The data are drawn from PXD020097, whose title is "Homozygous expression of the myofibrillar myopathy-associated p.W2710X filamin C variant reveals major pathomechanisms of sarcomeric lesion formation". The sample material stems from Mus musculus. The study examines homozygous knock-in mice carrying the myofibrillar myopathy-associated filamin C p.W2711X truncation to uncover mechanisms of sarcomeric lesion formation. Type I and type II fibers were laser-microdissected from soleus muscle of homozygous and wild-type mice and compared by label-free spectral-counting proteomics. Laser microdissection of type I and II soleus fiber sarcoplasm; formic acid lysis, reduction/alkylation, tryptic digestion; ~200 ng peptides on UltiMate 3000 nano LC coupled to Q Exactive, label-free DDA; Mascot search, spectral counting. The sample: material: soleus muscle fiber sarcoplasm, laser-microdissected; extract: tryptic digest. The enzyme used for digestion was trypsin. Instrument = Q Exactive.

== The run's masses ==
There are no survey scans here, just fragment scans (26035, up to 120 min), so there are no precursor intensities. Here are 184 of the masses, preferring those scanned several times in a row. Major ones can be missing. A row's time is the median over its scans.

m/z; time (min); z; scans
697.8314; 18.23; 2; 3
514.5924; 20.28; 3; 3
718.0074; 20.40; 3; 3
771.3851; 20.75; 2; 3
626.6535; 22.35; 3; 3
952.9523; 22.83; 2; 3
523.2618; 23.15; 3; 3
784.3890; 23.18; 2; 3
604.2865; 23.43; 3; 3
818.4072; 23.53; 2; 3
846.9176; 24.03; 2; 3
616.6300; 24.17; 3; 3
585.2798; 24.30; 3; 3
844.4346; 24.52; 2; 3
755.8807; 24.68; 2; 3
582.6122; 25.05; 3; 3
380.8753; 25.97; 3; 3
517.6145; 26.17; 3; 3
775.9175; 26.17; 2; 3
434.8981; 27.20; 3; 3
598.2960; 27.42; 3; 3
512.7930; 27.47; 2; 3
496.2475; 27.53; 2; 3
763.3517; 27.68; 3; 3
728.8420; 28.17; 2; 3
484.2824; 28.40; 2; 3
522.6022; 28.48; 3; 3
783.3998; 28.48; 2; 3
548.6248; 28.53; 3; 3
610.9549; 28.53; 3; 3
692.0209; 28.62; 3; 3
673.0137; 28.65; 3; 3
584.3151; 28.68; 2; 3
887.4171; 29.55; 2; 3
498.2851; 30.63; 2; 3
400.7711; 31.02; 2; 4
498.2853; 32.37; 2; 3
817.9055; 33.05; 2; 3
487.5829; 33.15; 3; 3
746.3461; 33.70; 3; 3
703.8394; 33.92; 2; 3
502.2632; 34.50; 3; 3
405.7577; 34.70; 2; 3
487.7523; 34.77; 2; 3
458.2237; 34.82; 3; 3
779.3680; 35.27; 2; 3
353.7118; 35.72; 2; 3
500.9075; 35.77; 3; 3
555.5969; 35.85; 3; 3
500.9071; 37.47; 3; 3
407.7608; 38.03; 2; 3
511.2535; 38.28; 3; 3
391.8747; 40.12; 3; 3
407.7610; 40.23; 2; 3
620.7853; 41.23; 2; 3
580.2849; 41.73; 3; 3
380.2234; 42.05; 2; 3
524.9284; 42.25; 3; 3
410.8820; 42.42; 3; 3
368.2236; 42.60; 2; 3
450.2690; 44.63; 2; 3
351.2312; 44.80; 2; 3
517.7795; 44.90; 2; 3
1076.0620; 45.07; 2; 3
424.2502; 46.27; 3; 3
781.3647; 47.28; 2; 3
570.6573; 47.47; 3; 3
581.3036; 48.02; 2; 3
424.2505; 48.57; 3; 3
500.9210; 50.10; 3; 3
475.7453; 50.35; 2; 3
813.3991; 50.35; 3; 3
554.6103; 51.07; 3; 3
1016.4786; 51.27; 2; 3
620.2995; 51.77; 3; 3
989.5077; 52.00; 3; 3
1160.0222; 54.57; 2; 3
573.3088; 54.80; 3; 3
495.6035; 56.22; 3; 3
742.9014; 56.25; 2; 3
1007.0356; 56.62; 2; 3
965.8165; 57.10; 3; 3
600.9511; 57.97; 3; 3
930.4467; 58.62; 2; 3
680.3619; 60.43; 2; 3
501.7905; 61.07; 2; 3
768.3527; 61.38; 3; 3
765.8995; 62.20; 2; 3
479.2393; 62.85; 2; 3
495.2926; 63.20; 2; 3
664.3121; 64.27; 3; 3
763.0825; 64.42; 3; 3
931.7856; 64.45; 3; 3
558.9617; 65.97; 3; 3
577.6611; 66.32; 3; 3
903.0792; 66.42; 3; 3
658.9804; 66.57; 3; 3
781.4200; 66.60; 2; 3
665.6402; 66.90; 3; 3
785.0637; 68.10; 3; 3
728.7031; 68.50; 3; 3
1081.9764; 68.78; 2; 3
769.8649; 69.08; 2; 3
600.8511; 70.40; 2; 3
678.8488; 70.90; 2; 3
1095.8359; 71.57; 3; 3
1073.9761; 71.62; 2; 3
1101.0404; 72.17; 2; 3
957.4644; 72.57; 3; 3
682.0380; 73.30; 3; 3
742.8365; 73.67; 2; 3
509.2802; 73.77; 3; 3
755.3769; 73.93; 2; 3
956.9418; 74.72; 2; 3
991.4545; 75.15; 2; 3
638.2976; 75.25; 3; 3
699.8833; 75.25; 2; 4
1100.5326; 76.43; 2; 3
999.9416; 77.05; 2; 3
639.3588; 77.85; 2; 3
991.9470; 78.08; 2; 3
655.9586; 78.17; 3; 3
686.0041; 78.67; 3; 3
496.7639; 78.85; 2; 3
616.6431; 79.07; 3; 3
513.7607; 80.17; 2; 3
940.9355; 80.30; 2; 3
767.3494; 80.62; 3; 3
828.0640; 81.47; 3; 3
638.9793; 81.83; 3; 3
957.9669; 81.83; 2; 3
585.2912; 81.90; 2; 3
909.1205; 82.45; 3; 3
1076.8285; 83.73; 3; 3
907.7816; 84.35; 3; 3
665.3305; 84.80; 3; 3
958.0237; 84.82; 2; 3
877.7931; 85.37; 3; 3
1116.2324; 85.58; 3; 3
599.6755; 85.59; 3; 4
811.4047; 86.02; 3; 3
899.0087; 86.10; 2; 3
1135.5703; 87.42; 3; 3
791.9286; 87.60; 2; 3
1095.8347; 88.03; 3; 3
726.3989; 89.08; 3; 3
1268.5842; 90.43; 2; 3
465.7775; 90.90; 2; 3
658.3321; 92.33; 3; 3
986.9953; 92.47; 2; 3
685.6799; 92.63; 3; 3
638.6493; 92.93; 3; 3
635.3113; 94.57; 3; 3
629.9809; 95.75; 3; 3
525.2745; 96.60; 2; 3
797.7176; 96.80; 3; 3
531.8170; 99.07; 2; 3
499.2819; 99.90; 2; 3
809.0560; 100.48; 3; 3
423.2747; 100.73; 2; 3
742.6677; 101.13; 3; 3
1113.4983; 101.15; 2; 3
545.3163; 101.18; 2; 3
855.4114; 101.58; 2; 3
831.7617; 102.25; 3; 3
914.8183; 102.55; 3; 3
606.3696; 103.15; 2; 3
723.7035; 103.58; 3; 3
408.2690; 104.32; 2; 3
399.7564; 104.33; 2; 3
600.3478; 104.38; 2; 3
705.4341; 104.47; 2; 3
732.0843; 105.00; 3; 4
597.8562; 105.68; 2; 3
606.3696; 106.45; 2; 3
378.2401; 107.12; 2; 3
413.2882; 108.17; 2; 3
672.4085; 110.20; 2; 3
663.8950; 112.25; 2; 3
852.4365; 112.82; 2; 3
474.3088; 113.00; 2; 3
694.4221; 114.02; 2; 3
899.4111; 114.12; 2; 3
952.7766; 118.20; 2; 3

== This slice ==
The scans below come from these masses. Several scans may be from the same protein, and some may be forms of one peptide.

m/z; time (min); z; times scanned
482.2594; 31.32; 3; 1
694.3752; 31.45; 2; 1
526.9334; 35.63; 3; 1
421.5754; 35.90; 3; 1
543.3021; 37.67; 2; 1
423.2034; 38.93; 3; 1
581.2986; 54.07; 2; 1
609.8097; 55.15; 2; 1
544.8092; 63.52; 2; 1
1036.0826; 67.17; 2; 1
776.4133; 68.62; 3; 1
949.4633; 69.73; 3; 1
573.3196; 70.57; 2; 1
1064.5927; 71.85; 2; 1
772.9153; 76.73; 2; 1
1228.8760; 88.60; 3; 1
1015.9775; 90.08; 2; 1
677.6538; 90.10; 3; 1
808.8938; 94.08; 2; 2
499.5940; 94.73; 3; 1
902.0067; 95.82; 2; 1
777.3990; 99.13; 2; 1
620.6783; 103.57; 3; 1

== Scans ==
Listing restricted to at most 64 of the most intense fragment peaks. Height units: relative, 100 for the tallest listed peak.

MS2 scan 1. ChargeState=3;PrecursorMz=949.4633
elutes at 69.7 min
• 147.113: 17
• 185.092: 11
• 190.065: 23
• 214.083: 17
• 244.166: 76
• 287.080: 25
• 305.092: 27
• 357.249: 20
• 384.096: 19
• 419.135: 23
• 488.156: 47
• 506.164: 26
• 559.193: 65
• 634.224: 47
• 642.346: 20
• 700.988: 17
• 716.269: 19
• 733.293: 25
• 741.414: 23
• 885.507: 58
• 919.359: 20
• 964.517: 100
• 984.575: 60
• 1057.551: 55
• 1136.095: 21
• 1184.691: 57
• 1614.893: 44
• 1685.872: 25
Peptide call: (cam)-C(cam)SNSAGVGEPSETTEVTVVGDKLDIPK
Match probability: 75%
From: Myomesin-1 (Myom1, Q62234), if the peptide is right
Assignments: y(1)+ (147.113) | y(2)+ (244.166) | y(3)+ (357.249) | y(8)+ (885.507) | y(9)+ (984.575) | y(11)+ (1184.691) | y(15)+ (1614.893) | y(18)++ (964.517) | y(20)++ (1057.551) | b(2)+ (305.092) | b(3)+ (419.135) | b(4)+ (506.164) | b(6)+ (634.224) | b(7)+ (733.293) | b(9)+ (919.359) | b(2)-H2O+ (287.080) | b(4)-H2O+ (488.156) | b(5)-H2O+ (559.193) | b(7)-NH3+ (716.269) | a(1)+ (190.065) | internal PS (185.092)

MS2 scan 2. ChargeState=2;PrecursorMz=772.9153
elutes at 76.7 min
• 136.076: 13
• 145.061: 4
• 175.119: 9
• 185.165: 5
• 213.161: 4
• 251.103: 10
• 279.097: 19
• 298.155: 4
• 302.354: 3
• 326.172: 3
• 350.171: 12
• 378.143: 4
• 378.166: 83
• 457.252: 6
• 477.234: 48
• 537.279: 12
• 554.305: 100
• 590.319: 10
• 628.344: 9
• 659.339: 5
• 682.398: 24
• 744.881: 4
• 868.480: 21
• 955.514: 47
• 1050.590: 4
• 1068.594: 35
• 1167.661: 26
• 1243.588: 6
Peptide call: (fo)-SYVVLSWKPPGQR
Match probability: 85%
From: Myomesin-1 (Myom1, Q62234)
Assignments: y(1)+ (175.119) | y(4)+ (457.252) | y(5)+ (554.305) | y(6)+ (682.398) | y(7)+ (868.480) | y(8)+ (955.514) | y(9)+ (1068.594) | y(10)+ (1167.661) | b(2)+ (279.097) | b(3)+ (378.166) | b(4)+ (477.234) | b(5)+ (590.319) | y(5)-NH3+ (537.279) | y(9)-H2O+ (1050.590) | b(6)-H2O+ (659.339) | a(2)+ (251.103) | a(3)+ (350.171) | internal VL-CO (185.165) | internal VL (213.161) | immonium Y (136.076)

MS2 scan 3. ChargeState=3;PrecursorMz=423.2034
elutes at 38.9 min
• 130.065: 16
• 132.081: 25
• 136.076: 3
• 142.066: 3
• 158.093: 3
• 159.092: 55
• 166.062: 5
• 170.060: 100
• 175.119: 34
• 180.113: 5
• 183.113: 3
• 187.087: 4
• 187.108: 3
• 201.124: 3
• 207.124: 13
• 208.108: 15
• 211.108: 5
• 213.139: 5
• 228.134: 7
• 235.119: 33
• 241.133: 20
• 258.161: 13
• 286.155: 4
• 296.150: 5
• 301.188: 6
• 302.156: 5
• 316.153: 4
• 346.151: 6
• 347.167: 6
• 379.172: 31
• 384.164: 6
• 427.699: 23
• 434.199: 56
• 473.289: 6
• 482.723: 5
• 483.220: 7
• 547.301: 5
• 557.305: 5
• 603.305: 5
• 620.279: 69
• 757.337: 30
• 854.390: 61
Peptide call: WVQPHWSGDR
Match probability: 99%
From: Myomesin-1 (Myom1, Q62234)
Assignments: y(1)+ (175.119) | y(3)+ (347.167) | y(4)+ (434.199) | y(5)+ (620.279) | y(6)+ (757.337) | y(6)++ (379.172) | y(7)+ (854.390) | y(7)++ (427.699) | b(2)+ (286.155) | y(1)-NH3+ (158.093) | y(8)-H2O++ (482.723) | b(5)-NH3++ (316.153) | a(2)+ (258.161) | internal PH-CO (207.124) | internal VQ (228.134) | internal PH (235.119) | immonium W (159.092)

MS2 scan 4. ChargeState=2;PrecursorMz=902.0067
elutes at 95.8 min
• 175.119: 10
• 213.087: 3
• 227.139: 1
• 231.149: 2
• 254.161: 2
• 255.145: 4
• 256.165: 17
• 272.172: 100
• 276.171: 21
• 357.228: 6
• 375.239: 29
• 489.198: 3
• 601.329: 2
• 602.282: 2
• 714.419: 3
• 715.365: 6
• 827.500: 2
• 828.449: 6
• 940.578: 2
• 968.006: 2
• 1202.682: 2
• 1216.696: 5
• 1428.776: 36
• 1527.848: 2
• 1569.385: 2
Peptide call: FKVPDFELLLLTDPR
Match probability: 99%
From: Myozenin-2 (Myoz2, Q9JJW5)
Assignments: y(1)+ (175.119) | y(2)+ (272.172) | y(5)+ (601.329) | y(6)+ (714.419) | y(7)+ (827.500) | y(8)+ (940.578) | y(10)+ (1216.696) | y(12)+ (1428.776) | y(13)+ (1527.848) | b(2)+ (276.171) | b(3)+ (375.239) | b(10)+ (1202.682) | y(2)-H2O+ (254.161) | y(2)-NH3+ (255.145) | b(3)-H2O+ (357.228) | internal PD (213.087) | internal PDFE (489.198) | internal PDFEL (602.282) | internal PDFELL (715.365)

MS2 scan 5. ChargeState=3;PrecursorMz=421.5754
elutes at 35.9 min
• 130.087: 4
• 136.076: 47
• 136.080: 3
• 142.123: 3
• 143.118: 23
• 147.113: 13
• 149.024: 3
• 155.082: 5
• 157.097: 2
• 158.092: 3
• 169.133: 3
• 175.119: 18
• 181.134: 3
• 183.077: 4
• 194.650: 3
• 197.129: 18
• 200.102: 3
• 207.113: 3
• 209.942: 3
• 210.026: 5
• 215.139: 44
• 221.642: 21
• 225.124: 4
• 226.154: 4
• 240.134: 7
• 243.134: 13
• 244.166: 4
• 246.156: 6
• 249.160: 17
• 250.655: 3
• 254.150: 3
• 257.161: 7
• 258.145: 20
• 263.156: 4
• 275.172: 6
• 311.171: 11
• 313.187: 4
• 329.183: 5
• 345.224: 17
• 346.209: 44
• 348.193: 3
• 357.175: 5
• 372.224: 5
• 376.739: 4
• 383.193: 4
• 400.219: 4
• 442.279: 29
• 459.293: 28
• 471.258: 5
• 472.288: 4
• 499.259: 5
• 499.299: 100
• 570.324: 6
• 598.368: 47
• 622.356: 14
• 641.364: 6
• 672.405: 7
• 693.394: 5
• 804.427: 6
Peptide call: (cam)-IKEAAAYIAQK
Match probability: 45%
Lower-ranked matches: IK(cam)EAAAYIAQK (10%); IKE(cam)AAAYIAQK (10%)
From: Myomesin-1 (Myom1, Q62234), if the peptide is right
Assignments (best match): y(1)+ (147.113) | y(2)+ (275.172) | y(3)+ (346.209) | y(4)+ (459.293) | y(5)+ (622.356) | y(6)+ (693.394) | b(5)+ (570.324) | b(6)+ (641.364) | b(7)+ (804.427) | y(1)-NH3+ (130.087) | y(2)-H2O+ (257.161) | y(2)-NH3+ (258.145) | y(3)-NH3+ (329.183) | a(1)+ (143.118) | internal IAQ (313.187) | internal AYI (348.193) | internal KEAA (400.219) | immonium Y (136.076)

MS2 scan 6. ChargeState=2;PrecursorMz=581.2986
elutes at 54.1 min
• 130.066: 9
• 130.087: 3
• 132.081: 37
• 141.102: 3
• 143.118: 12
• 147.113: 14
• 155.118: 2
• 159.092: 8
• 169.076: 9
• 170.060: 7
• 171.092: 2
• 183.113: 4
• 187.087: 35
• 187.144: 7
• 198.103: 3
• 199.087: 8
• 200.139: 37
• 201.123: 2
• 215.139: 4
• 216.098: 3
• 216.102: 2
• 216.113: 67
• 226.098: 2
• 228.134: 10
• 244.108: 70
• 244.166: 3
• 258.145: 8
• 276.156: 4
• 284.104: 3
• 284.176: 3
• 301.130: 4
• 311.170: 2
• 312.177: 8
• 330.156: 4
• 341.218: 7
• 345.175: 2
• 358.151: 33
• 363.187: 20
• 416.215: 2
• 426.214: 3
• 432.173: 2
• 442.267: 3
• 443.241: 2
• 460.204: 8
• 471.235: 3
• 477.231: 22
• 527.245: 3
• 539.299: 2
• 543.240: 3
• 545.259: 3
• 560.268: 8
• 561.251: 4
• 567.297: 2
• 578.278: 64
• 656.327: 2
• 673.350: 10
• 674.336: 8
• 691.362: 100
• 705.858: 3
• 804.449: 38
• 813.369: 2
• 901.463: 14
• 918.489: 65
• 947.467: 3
Peptide call: GWNILTNSEK
Match probability: 99%
From: NADH-ubiquinone oxidoreductase 75 kDa subunit, mitochondrial (Ndufs1, Q91VD9)
Assignments: y(1)+ (147.113) | y(2)+ (276.156) | y(3)+ (363.187) | y(4)+ (477.231) | y(5)+ (578.278) | y(6)+ (691.362) | y(7)+ (804.449) | y(8)+ (918.489) | b(2)+ (244.108) | b(3)+ (358.151) | b(4)+ (471.235) | y(1)-NH3+ (130.087) | y(2)-H2O+ (258.145) | y(3)-H2O+ (345.175) | y(4)-NH3+ (460.204) | y(5)-H2O+ (560.268) | y(5)-NH3+ (561.251) | y(6)-H2O+ (673.350) | y(6)-NH3+ (674.336) | y(8)-NH3+ (901.463) | b(2)-H2O+ (226.098) | b(5)-NH3+ (567.297) | a(2)+ (216.113) | a(3)+ (330.156) | a(4)+ (443.241) | internal LT-CO (187.144) | internal NI-CO (200.139) | internal LT (215.139) | internal TN (216.098) | internal NI (228.134) | internal WN (301.130) | internal NIL (341.218) | internal LTNS (416.215) | internal TNSE (432.173) | internal NILT (442.267) | immonium W (159.092)

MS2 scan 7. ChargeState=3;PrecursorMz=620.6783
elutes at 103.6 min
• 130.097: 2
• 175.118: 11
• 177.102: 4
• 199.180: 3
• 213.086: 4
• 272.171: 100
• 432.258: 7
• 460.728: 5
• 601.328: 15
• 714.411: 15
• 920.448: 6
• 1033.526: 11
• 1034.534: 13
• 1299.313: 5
Against scan 4, the neutral mass is about 57.01 Da heavier. The peaks in common include scan 4's y(1)+, y(2)+, y(5)+ and y(6)+. Moved by the same mass: that scan's b(3)+ to 432.258.
Peptide call: (cam)-FKVPDFELLLLTDPR
Match probability: 65%
Lower-ranked matches: FK(cam)VPDFELLLLTDPR (5%)
From: Myozenin-2 (Myoz2, Q9JJW5), if the peptide is right
Assignments (best match): y(1)+ (175.118) | y(2)+ (272.171) | y(5)+ (601.328) | y(6)+ (714.411) | b(3)+ (432.258) | b(7)+ (920.448) | b(7)++ (460.728) | b(8)+ (1033.526) | a(1)+ (177.102) | internal PD (213.086) | b(8)+ iso1 (1034.534)

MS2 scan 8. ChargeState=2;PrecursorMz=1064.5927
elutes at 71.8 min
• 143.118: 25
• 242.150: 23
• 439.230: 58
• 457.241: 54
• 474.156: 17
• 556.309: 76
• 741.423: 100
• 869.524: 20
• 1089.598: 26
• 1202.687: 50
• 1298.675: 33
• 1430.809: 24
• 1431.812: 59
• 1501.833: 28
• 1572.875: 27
Peptide call: (cam)-IASQVAALDLGYKPGVEAIR
Match probability: 40%
From: NADH-ubiquinone oxidoreductase 75 kDa subunit, mitochondrial (Ndufs1, Q91VD9), if the peptide is right
Assignments: y(7)+ (741.423) | y(8)+ (869.524) | y(10)+ (1089.598) | y(11)+ (1202.687) | y(13)+ (1430.809) | y(14)+ (1501.833) | y(15)+ (1572.875) | b(2)+ (242.150) | b(4)+ (457.241) | b(5)+ (556.309) | b(4)-H2O+ (439.230) | a(1)+ (143.118)

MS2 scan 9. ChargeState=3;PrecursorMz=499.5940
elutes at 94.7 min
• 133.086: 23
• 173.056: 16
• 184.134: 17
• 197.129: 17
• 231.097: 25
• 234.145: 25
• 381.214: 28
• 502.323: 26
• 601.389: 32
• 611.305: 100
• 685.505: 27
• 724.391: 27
Peptide call: DGIC(cam)TLLITEFSK
Match probability: 90%
From: Myomesin-1 (Myom1, Q62234)
Assignments: y(2)+ (234.145) | y(3)+ (381.214) | y(5)+ (611.305) | y(6)+ (724.391) | b(2)+ (173.056) | internal TE (231.097)

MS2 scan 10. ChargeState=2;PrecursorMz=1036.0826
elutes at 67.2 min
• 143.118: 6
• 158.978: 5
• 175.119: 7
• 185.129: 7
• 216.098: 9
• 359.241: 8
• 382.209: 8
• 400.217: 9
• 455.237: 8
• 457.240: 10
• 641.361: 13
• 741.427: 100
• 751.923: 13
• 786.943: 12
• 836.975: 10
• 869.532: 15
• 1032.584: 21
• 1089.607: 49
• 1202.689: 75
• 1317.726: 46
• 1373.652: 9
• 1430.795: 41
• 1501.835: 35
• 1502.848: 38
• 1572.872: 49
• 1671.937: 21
Peptide call: IASQVAALDLGYKPGVEAIR
Match probability: 99%
From: NADH-ubiquinone oxidoreductase 75 kDa subunit, mitochondrial (Ndufs1, Q91VD9)
Assignments: y(1)+ (175.119) | y(3)+ (359.241) | y(7)+ (741.427) | y(8)+ (869.532) | y(9)+ (1032.584) | y(10)+ (1089.607) | y(11)+ (1202.689) | y(12)+ (1317.726) | y(13)+ (1430.795) | y(14)+ (1501.835) | y(15)+ (1572.872) | y(15)++ (786.943) | y(16)+ (1671.937) | b(2)+ (185.129) | b(4)+ (400.217) | b(7)+ (641.361) | b(4)-H2O+ (382.209) | internal SQ (216.098) | y(14)+ iso1 (1502.848)

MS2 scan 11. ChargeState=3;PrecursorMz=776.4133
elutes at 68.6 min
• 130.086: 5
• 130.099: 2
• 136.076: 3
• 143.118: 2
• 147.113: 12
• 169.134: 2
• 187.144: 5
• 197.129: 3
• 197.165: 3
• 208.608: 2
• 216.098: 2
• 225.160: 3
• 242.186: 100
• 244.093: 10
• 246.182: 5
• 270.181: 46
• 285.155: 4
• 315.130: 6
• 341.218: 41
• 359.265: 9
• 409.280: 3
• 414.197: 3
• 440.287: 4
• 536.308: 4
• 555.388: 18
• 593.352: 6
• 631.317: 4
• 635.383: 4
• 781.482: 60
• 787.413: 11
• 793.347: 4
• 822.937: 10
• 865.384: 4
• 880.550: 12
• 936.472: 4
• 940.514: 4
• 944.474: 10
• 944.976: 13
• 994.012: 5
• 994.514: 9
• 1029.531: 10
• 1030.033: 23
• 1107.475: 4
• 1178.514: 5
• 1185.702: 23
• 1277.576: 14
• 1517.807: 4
Peptide call: none found

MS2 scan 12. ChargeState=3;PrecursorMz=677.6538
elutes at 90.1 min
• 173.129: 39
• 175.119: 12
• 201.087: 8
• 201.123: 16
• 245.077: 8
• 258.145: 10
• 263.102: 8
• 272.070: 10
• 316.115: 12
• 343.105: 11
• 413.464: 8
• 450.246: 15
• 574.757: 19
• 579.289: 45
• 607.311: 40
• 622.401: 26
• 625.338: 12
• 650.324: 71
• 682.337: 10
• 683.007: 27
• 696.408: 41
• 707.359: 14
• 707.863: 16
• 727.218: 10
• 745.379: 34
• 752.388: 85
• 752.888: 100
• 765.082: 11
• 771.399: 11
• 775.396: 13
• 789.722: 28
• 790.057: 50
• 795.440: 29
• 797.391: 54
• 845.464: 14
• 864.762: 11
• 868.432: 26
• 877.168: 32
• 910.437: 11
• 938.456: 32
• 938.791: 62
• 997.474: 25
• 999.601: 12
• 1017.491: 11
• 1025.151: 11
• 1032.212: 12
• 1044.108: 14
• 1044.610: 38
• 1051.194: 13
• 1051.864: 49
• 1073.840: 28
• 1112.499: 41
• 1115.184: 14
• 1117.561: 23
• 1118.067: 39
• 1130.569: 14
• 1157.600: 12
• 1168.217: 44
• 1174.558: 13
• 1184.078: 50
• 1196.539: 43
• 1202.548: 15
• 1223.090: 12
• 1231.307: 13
Peptide call: TVDLSGQAFDEAFAEFQR
Match probability: 99%
From: Myomesin-1 (Myom1, Q62234)
Assignments: y(1)+ (175.119) | y(3)+ (450.246) | y(4)+ (579.289) | y(5)+ (650.324) | y(6)+ (797.391) | y(7)+ (868.432) | y(8)+ (997.474) | y(9)+ (1112.499) | b(2)+ (201.123) | a(2)+ (173.129) | internal LSG (258.145) | internal DEA (316.115)

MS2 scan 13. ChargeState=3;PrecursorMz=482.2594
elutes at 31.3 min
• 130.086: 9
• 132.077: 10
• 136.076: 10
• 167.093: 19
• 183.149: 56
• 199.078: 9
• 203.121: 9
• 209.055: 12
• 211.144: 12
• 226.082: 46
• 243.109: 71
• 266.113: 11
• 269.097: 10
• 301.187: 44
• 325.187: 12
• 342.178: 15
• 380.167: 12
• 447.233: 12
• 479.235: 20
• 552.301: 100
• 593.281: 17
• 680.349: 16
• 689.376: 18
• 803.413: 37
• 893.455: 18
Peptide call: NQVPINVH(cam)ANPGK
Match probability: 40%
From: Myomesin-1 (Myom1, Q62234), if the peptide is right
Assignments: y(3)+ (301.187) | y(6)+ (680.349) | y(8)+ (893.455) | y(8)++ (447.233) | y(10)++ (552.301) | b(2)+ (243.109) | b(3)+ (342.178) | y(1)-NH3+ (130.086) | b(2)-NH3+ (226.082) | internal PI-CO (183.149) | internal PI (211.144) | internal QVP (325.187) | internal H(cam)AN (380.167) | internal NVH(cam)A (479.235) | internal PINVH(cam)A (689.376)

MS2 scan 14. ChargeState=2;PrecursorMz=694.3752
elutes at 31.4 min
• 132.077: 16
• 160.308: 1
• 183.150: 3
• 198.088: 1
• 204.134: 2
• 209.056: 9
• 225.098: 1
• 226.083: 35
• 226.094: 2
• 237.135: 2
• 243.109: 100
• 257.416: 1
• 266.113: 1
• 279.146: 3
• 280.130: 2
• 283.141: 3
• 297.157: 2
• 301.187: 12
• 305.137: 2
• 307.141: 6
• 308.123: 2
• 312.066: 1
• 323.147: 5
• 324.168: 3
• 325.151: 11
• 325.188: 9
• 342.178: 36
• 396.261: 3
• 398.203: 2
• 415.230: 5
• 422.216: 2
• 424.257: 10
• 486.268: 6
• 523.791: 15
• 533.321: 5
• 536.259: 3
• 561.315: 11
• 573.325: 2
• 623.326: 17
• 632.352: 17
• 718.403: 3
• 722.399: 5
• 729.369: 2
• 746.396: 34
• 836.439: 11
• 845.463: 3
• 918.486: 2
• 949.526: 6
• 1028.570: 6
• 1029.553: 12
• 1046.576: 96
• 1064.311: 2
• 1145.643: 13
Peptide call: NQVPINVHANPGK
Match probability: 99%
From: Myomesin-1 (Myom1, Q62234)
Assignments: y(2)+ (204.134) | y(3)+ (301.187) | y(4)+ (415.230) | y(5)+ (486.268) | y(6)+ (623.326) | y(7)+ (722.399) | y(8)+ (836.439) | y(9)+ (949.526) | y(10)+ (1046.576) | y(10)++ (523.791) | y(11)+ (1145.643) | y(11)++ (573.325) | b(2)+ (243.109) | b(3)+ (342.178) | y(4)-NH3+ (398.203) | y(10)-NH3+ (1029.553) | b(2)-H2O+ (225.098) | b(2)-NH3+ (226.083) | b(3)-H2O+ (324.168) | b(3)-NH3+ (325.151) | internal VH (237.135) | internal ANP (283.141) | internal HAN (323.147) | internal QVP (325.188) | internal NVHA (422.216) | internal VPIN (424.257) | internal PINVH (561.315) | internal PINVHA (632.352)

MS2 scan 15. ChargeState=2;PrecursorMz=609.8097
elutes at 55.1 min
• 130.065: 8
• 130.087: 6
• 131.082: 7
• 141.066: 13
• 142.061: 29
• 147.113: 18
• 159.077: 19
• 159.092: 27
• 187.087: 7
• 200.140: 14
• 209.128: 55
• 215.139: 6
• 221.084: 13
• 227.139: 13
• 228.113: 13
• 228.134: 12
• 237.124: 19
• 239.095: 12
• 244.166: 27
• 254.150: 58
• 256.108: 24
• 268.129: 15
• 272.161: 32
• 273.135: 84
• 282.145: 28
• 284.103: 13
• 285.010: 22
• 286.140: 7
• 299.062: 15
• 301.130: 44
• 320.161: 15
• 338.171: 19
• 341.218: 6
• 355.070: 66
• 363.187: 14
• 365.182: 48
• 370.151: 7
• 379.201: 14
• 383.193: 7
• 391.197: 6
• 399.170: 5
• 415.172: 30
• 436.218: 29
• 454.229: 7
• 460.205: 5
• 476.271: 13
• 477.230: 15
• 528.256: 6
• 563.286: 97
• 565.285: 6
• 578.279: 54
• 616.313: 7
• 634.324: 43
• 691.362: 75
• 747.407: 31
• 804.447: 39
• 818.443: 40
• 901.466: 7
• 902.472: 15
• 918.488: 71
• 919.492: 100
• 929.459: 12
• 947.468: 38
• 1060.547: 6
Relative to scan 6, the neutral mass is about 57.02 Da heavier. Recurring here: that scan's y(1)+, y(3)+, y(4)+, y(5)+, y(6)+, y(7)+ and y(8)+. Shifted by that mass: scan 6's b(2)+ to 301.130, b(3)+ to 415.172, b(4)+ to 528.256.
Peptide call: (cam)-GWNILTNSEK
Match probability: 55%
From: NADH-ubiquinone oxidoreductase 75 kDa subunit, mitochondrial (Ndufs1, Q91VD9), if the peptide is right
Assignments: y(1)+ (147.113) | y(3)+ (363.187) | y(4)+ (477.230) | y(5)+ (578.279) | y(6)+ (691.362) | y(7)+ (804.447) | y(8)+ (918.488) | b(2)+ (301.130) | b(3)+ (415.172) | b(4)+ (528.256) | y(1)-NH3+ (130.087) | y(4)-NH3+ (460.205) | y(8)-NH3+ (901.466) | a(2)+ (273.135) | internal NIL (341.218) | immonium W (159.092)

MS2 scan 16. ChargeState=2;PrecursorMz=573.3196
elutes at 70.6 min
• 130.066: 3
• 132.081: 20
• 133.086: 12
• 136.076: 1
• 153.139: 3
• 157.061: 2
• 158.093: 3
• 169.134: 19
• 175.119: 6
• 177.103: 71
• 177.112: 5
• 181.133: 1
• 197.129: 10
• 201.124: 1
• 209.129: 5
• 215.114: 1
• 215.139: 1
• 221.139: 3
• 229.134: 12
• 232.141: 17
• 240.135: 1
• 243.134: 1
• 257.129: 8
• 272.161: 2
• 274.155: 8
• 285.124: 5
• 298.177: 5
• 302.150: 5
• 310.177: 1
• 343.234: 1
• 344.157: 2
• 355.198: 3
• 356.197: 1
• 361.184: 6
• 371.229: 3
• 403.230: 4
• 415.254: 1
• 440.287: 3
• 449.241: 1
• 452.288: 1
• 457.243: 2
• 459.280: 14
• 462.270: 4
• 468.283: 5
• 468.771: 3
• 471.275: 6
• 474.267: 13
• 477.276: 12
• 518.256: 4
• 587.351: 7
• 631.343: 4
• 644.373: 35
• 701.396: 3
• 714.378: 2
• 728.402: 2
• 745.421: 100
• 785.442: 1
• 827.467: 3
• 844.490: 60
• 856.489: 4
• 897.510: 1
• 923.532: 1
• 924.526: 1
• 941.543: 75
Peptide call: (cam)-FPVTGLIEGR
Match probability: 85%
From: Myomesin-1 (Myom1, Q62234)
Assignments: y(1)+ (175.119) | y(2)+ (232.141) | y(3)+ (361.184) | y(4)+ (474.267) | y(5)+ (587.351) | y(6)+ (644.373) | y(7)+ (745.421) | y(8)+ (844.490) | y(9)+ (941.543) | y(9)++ (471.275) | b(2)+ (302.150) | y(1)-NH3+ (158.093) | y(2)-NH3+ (215.114) | y(3)-NH3+ (344.157) | y(4)-NH3+ (457.243) | y(8)-NH3+ (827.467) | y(9)-H2O+ (923.532) | y(9)-H2O++ (462.270) | a(1)+ (177.103) | a(2)+ (274.155) | internal PV-CO (169.134) | internal PV (197.129) | internal VT (201.124) | internal IE-CO (215.139) | internal IE (243.134) | internal TGL (272.161) | internal PVT (298.177) | internal PVTG (355.198) | internal VTGL (371.229) | internal PVTGL (468.283)

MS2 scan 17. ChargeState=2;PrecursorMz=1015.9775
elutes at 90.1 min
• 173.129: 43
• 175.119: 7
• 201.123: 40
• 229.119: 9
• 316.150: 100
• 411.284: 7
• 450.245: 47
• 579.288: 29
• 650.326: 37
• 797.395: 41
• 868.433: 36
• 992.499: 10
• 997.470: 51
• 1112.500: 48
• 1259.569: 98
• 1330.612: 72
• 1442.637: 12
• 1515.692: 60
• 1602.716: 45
The same neutral mass as scan 12, at another charge and at about the same time. Shared peaks include that scan's y(1)+, y(3)+, y(4)+, y(5)+, y(6)+, y(7)+, y(8)+ and y(9)+.
Peptide call: TVDLSGQAFDEAFAEFQR
Match probability: 99%
From: Myomesin-1 (Myom1, Q62234)
Assignments: y(1)+ (175.119) | y(3)+ (450.245) | y(4)+ (579.288) | y(5)+ (650.326) | y(6)+ (797.395) | y(7)+ (868.433) | y(8)+ (997.470) | y(9)+ (1112.500) | y(10)+ (1259.569) | y(11)+ (1330.612) | y(13)+ (1515.692) | y(14)+ (1602.716) | b(2)+ (201.123) | b(3)+ (316.150) | a(2)+ (173.129) | internal DL (229.119)

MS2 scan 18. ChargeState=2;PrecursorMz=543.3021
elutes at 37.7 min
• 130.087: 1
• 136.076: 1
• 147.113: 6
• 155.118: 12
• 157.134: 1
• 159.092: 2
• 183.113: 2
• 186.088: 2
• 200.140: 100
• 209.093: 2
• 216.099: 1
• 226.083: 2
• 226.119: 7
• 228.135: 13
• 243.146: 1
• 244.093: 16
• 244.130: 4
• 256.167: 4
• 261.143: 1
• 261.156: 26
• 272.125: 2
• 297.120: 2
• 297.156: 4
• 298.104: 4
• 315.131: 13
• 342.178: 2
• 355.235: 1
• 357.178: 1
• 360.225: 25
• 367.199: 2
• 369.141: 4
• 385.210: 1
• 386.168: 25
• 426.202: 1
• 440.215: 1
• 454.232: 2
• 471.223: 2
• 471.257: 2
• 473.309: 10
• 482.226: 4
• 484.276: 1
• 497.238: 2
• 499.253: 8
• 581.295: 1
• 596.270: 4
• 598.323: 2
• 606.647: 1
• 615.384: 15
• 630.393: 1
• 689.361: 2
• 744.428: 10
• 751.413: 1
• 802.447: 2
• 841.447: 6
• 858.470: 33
Peptide call: (cam)-GLNEAAIVNK
Match probability: 65%
From: Myomesin-1 (Myom1, Q62234), if the peptide is right
Assignments: y(1)+ (147.113) | y(2)+ (261.156) | y(3)+ (360.225) | y(4)+ (473.309) | y(6)+ (615.384) | y(7)+ (744.428) | y(8)+ (858.470) | b(2)+ (228.135) | b(3)+ (342.178) | b(4)+ (471.223) | y(1)-NH3+ (130.087) | y(2)-H2O+ (243.146) | y(2)-NH3+ (244.130) | y(8)-NH3+ (841.447) | b(6)-NH3+ (596.270) | a(2)+ (200.140) | internal NE-CO (216.099) | internal NE-H2O (226.083) | internal NE (244.093) | internal AAI (256.167) | internal EAA (272.125) | internal NEA-H2O (297.120) | internal NEA (315.131) | internal AAIV (355.235) | internal LNE (357.178) | internal EAAI (385.210) | internal NEAA (386.168)

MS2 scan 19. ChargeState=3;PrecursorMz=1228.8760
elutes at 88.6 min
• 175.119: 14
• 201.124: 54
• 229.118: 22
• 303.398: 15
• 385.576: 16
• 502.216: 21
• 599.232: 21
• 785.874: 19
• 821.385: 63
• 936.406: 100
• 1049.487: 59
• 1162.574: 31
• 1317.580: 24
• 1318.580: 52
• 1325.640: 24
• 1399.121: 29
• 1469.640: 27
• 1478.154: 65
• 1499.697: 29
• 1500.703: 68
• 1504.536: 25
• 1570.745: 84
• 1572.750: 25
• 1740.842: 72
Peptide call: DLGTDDLGTYSC(cam)DVTDTDGIASSYLIDEEEMKR
Match probability: 90%
From: Myomesin-1 (Myom1, Q62234)
Assignments: y(1)+ (175.119) | y(6)+ (821.385) | y(7)+ (936.406) | y(8)+ (1049.487) | y(9)+ (1162.574) | y(10)+ (1325.640) | y(12)+ (1499.697) | y(13)+ (1570.745) | y(13)++ (785.874) | y(15)+ (1740.842) | y(23)++ (1317.580) | y(24)++ (1399.121) | y(26)++ (1478.154) | b(2)+ (229.118) | b(5)+ (502.216) | y(26)-NH3++ (1469.640) | b(6)-H2O+ (599.232) | a(2)+ (201.124)

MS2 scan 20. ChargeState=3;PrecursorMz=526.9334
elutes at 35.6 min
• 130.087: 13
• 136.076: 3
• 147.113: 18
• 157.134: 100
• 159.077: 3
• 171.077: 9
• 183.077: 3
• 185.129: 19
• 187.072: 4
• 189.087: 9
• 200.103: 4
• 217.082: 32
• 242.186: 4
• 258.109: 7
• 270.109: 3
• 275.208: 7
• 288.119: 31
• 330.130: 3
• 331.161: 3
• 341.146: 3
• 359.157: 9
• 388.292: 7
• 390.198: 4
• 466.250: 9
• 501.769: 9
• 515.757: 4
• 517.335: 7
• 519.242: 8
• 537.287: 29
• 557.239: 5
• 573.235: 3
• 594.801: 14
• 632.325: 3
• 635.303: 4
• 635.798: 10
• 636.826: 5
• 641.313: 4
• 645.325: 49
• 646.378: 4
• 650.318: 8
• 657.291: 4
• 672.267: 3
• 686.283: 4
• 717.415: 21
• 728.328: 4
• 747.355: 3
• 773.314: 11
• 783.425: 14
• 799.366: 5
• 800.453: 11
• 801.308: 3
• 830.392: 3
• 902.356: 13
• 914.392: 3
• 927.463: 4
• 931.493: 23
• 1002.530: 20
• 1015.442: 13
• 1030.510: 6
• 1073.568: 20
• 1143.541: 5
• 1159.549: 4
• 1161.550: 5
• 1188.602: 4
Peptide call: no peptide assigned

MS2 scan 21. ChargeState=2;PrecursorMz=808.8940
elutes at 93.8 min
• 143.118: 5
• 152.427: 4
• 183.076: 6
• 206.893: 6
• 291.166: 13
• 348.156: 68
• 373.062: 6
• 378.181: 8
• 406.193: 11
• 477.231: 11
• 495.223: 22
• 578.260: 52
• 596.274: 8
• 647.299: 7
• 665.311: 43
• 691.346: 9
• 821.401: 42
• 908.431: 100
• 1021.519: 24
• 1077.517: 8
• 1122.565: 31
Peptide call: (fo)-TAFFTISGVSTADSGK
Match probability: 90%
From: Myomesin-1 (Myom1, Q62234)
Assignments: y(3)+ (291.166) | y(4)+ (406.193) | y(5)+ (477.231) | y(7)+ (665.311) | y(9)+ (821.401) | y(10)+ (908.431) | y(11)+ (1021.519) | y(12)+ (1122.565) | b(3)+ (348.156) | b(4)+ (495.223) | b(5)+ (596.274) | y(7)-H2O+ (647.299) | b(2)-H2O+ (183.076) | b(5)-H2O+ (578.260) | b(6)-H2O+ (691.346)

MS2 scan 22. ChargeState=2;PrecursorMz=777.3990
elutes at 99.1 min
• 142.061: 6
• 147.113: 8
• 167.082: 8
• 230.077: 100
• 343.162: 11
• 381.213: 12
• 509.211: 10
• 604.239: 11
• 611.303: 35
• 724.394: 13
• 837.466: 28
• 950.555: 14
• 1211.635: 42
Compared with scan 9, this peptide measures about 57.02 Da heavier. Shared peaks include scan 9's y(3)+, y(5)+ and y(6)+. Shifted by that mass: that scan's b(2)+ to 230.077.
Peptide call: (cam)-DGIC(cam)TLLITEFSK
Match probability: 75%
From: Myomesin-1 (Myom1, Q62234), if the peptide is right
Assignments: y(1)+ (147.113) | y(3)+ (381.213) | y(5)+ (611.303) | y(6)+ (724.394) | y(7)+ (837.466) | y(8)+ (950.555) | y(10)+ (1211.635) | b(2)+ (230.077) | b(3)+ (343.162) | b(5)+ (604.239)

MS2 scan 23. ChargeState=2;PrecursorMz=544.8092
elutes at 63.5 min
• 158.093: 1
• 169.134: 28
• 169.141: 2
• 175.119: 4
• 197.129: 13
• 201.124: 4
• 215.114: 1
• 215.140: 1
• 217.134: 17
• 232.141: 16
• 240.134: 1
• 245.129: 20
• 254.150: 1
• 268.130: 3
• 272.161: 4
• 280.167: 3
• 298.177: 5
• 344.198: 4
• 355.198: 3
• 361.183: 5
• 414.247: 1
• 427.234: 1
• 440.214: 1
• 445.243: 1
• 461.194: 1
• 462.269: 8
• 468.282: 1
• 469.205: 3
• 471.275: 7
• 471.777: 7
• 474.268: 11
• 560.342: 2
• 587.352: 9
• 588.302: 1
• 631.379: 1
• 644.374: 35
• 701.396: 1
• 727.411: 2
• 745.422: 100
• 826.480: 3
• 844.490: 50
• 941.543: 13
Against scan 16, the neutral mass is about 57.02 Da lighter. Recurring here: scan 16's y(3)+, y(4)+, y(5)+, y(6)+, y(7)+, y(8)+, y(9)+ and y(9)++. Shifted by that mass: that scan's b(2)+ to 245.129.
Peptide call: FPVTGLIEGR
Match probability: 99%
From: Myomesin-1 (Myom1, Q62234)
Assignments: y(1)+ (175.119) | y(2)+ (232.141) | y(3)+ (361.183) | y(4)+ (474.268) | y(5)+ (587.352) | y(6)+ (644.374) | y(7)+ (745.422) | y(8)+ (844.490) | y(9)+ (941.543) | y(9)++ (471.275) | b(2)+ (245.129) | b(3)+ (344.198) | b(4)+ (445.243) | y(1)-NH3+ (158.093) | y(2)-NH3+ (215.114) | y(7)-H2O+ (727.411) | y(8)-H2O+ (826.480) | y(9)-H2O++ (462.269) | b(4)-H2O+ (427.234) | a(2)+ (217.134) | internal PV-CO (169.134) | internal PV (197.129) | internal VT (201.124) | internal TGL-H2O (254.150) | internal TGL (272.161) | internal PVT-H2O (280.167) | internal PVT (298.177) | internal PVTG (355.198) | internal PVTGL (468.282) | y(9)++ iso1 (471.777)

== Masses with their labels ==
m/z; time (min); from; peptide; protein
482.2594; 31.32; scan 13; NQVPINVH(cam)ANPGK (only a guess); Myom1, if the peptide is right
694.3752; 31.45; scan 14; NQVPINVHANPGK; Myom1
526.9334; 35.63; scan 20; no label; -
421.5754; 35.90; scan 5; (cam)-IKEAAAYIAQK (only a guess); Myom1, if the peptide is right
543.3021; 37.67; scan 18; (cam)-GLNEAAIVNK (uncertain); Myom1, if the peptide is right
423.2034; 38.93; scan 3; WVQPHWSGDR; Myom1
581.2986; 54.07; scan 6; GWNILTNSEK; Ndufs1
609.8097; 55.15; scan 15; (cam)-GWNILTNSEK (uncertain); Ndufs1, if the peptide is right
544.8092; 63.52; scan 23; FPVTGLIEGR; Myom1
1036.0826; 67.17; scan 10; IASQVAALDLGYKPGVEAIR; Ndufs1
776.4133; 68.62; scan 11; no label; -
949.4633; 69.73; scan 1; (cam)-C(cam)SNSAGVGEPSETTEVTVVGDKLDIPK (uncertain); Myom1, if the peptide is right
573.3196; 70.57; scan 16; (cam)-FPVTGLIEGR; Myom1
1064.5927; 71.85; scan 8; (cam)-IASQVAALDLGYKPGVEAIR (only a guess); Ndufs1, if the peptide is right
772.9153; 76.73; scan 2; (fo)-SYVVLSWKPPGQR; Myom1
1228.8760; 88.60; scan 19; DLGTDDLGTYSC(cam)DVTDTDGIASSYLIDEEEMKR; Myom1
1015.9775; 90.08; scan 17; TVDLSGQAFDEAFAEFQR; Myom1
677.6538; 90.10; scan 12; TVDLSGQAFDEAFAEFQR; Myom1
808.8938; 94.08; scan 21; (fo)-TAFFTISGVSTADSGK; Myom1
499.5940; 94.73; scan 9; DGIC(cam)TLLITEFSK; Myom1
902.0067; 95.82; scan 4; FKVPDFELLLLTDPR; Myoz2
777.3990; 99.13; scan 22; (cam)-DGIC(cam)TLLITEFSK (uncertain); Myom1, if the peptide is right
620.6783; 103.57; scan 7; (cam)-FKVPDFELLLLTDPR (uncertain); Myoz2, if the peptide is right

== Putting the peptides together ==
- Scans 2, 3, 9, 12, 14, 16, 17, 19, 21 and 23: 8 peptides of Myomesin-1 (Myom1, Q62234). These scans cover residues 294-306, 435-444, 549-558, 632-644, 1181-1213, 1390-1402, 1525-1542 and 1610-1625 of its 1667 residues. Scans 1, 5, 13, 18 and 22 may belong here too.
- Scans 6 and 10: 2 peptides of NADH-ubiquinone oxidoreductase 75 kDa subunit, mitochondrial (Ndufs1, Q91VD9). These scans cover residues 99-108 and 519-538 of its 727 residues. Scans 8 and 15 may belong here too.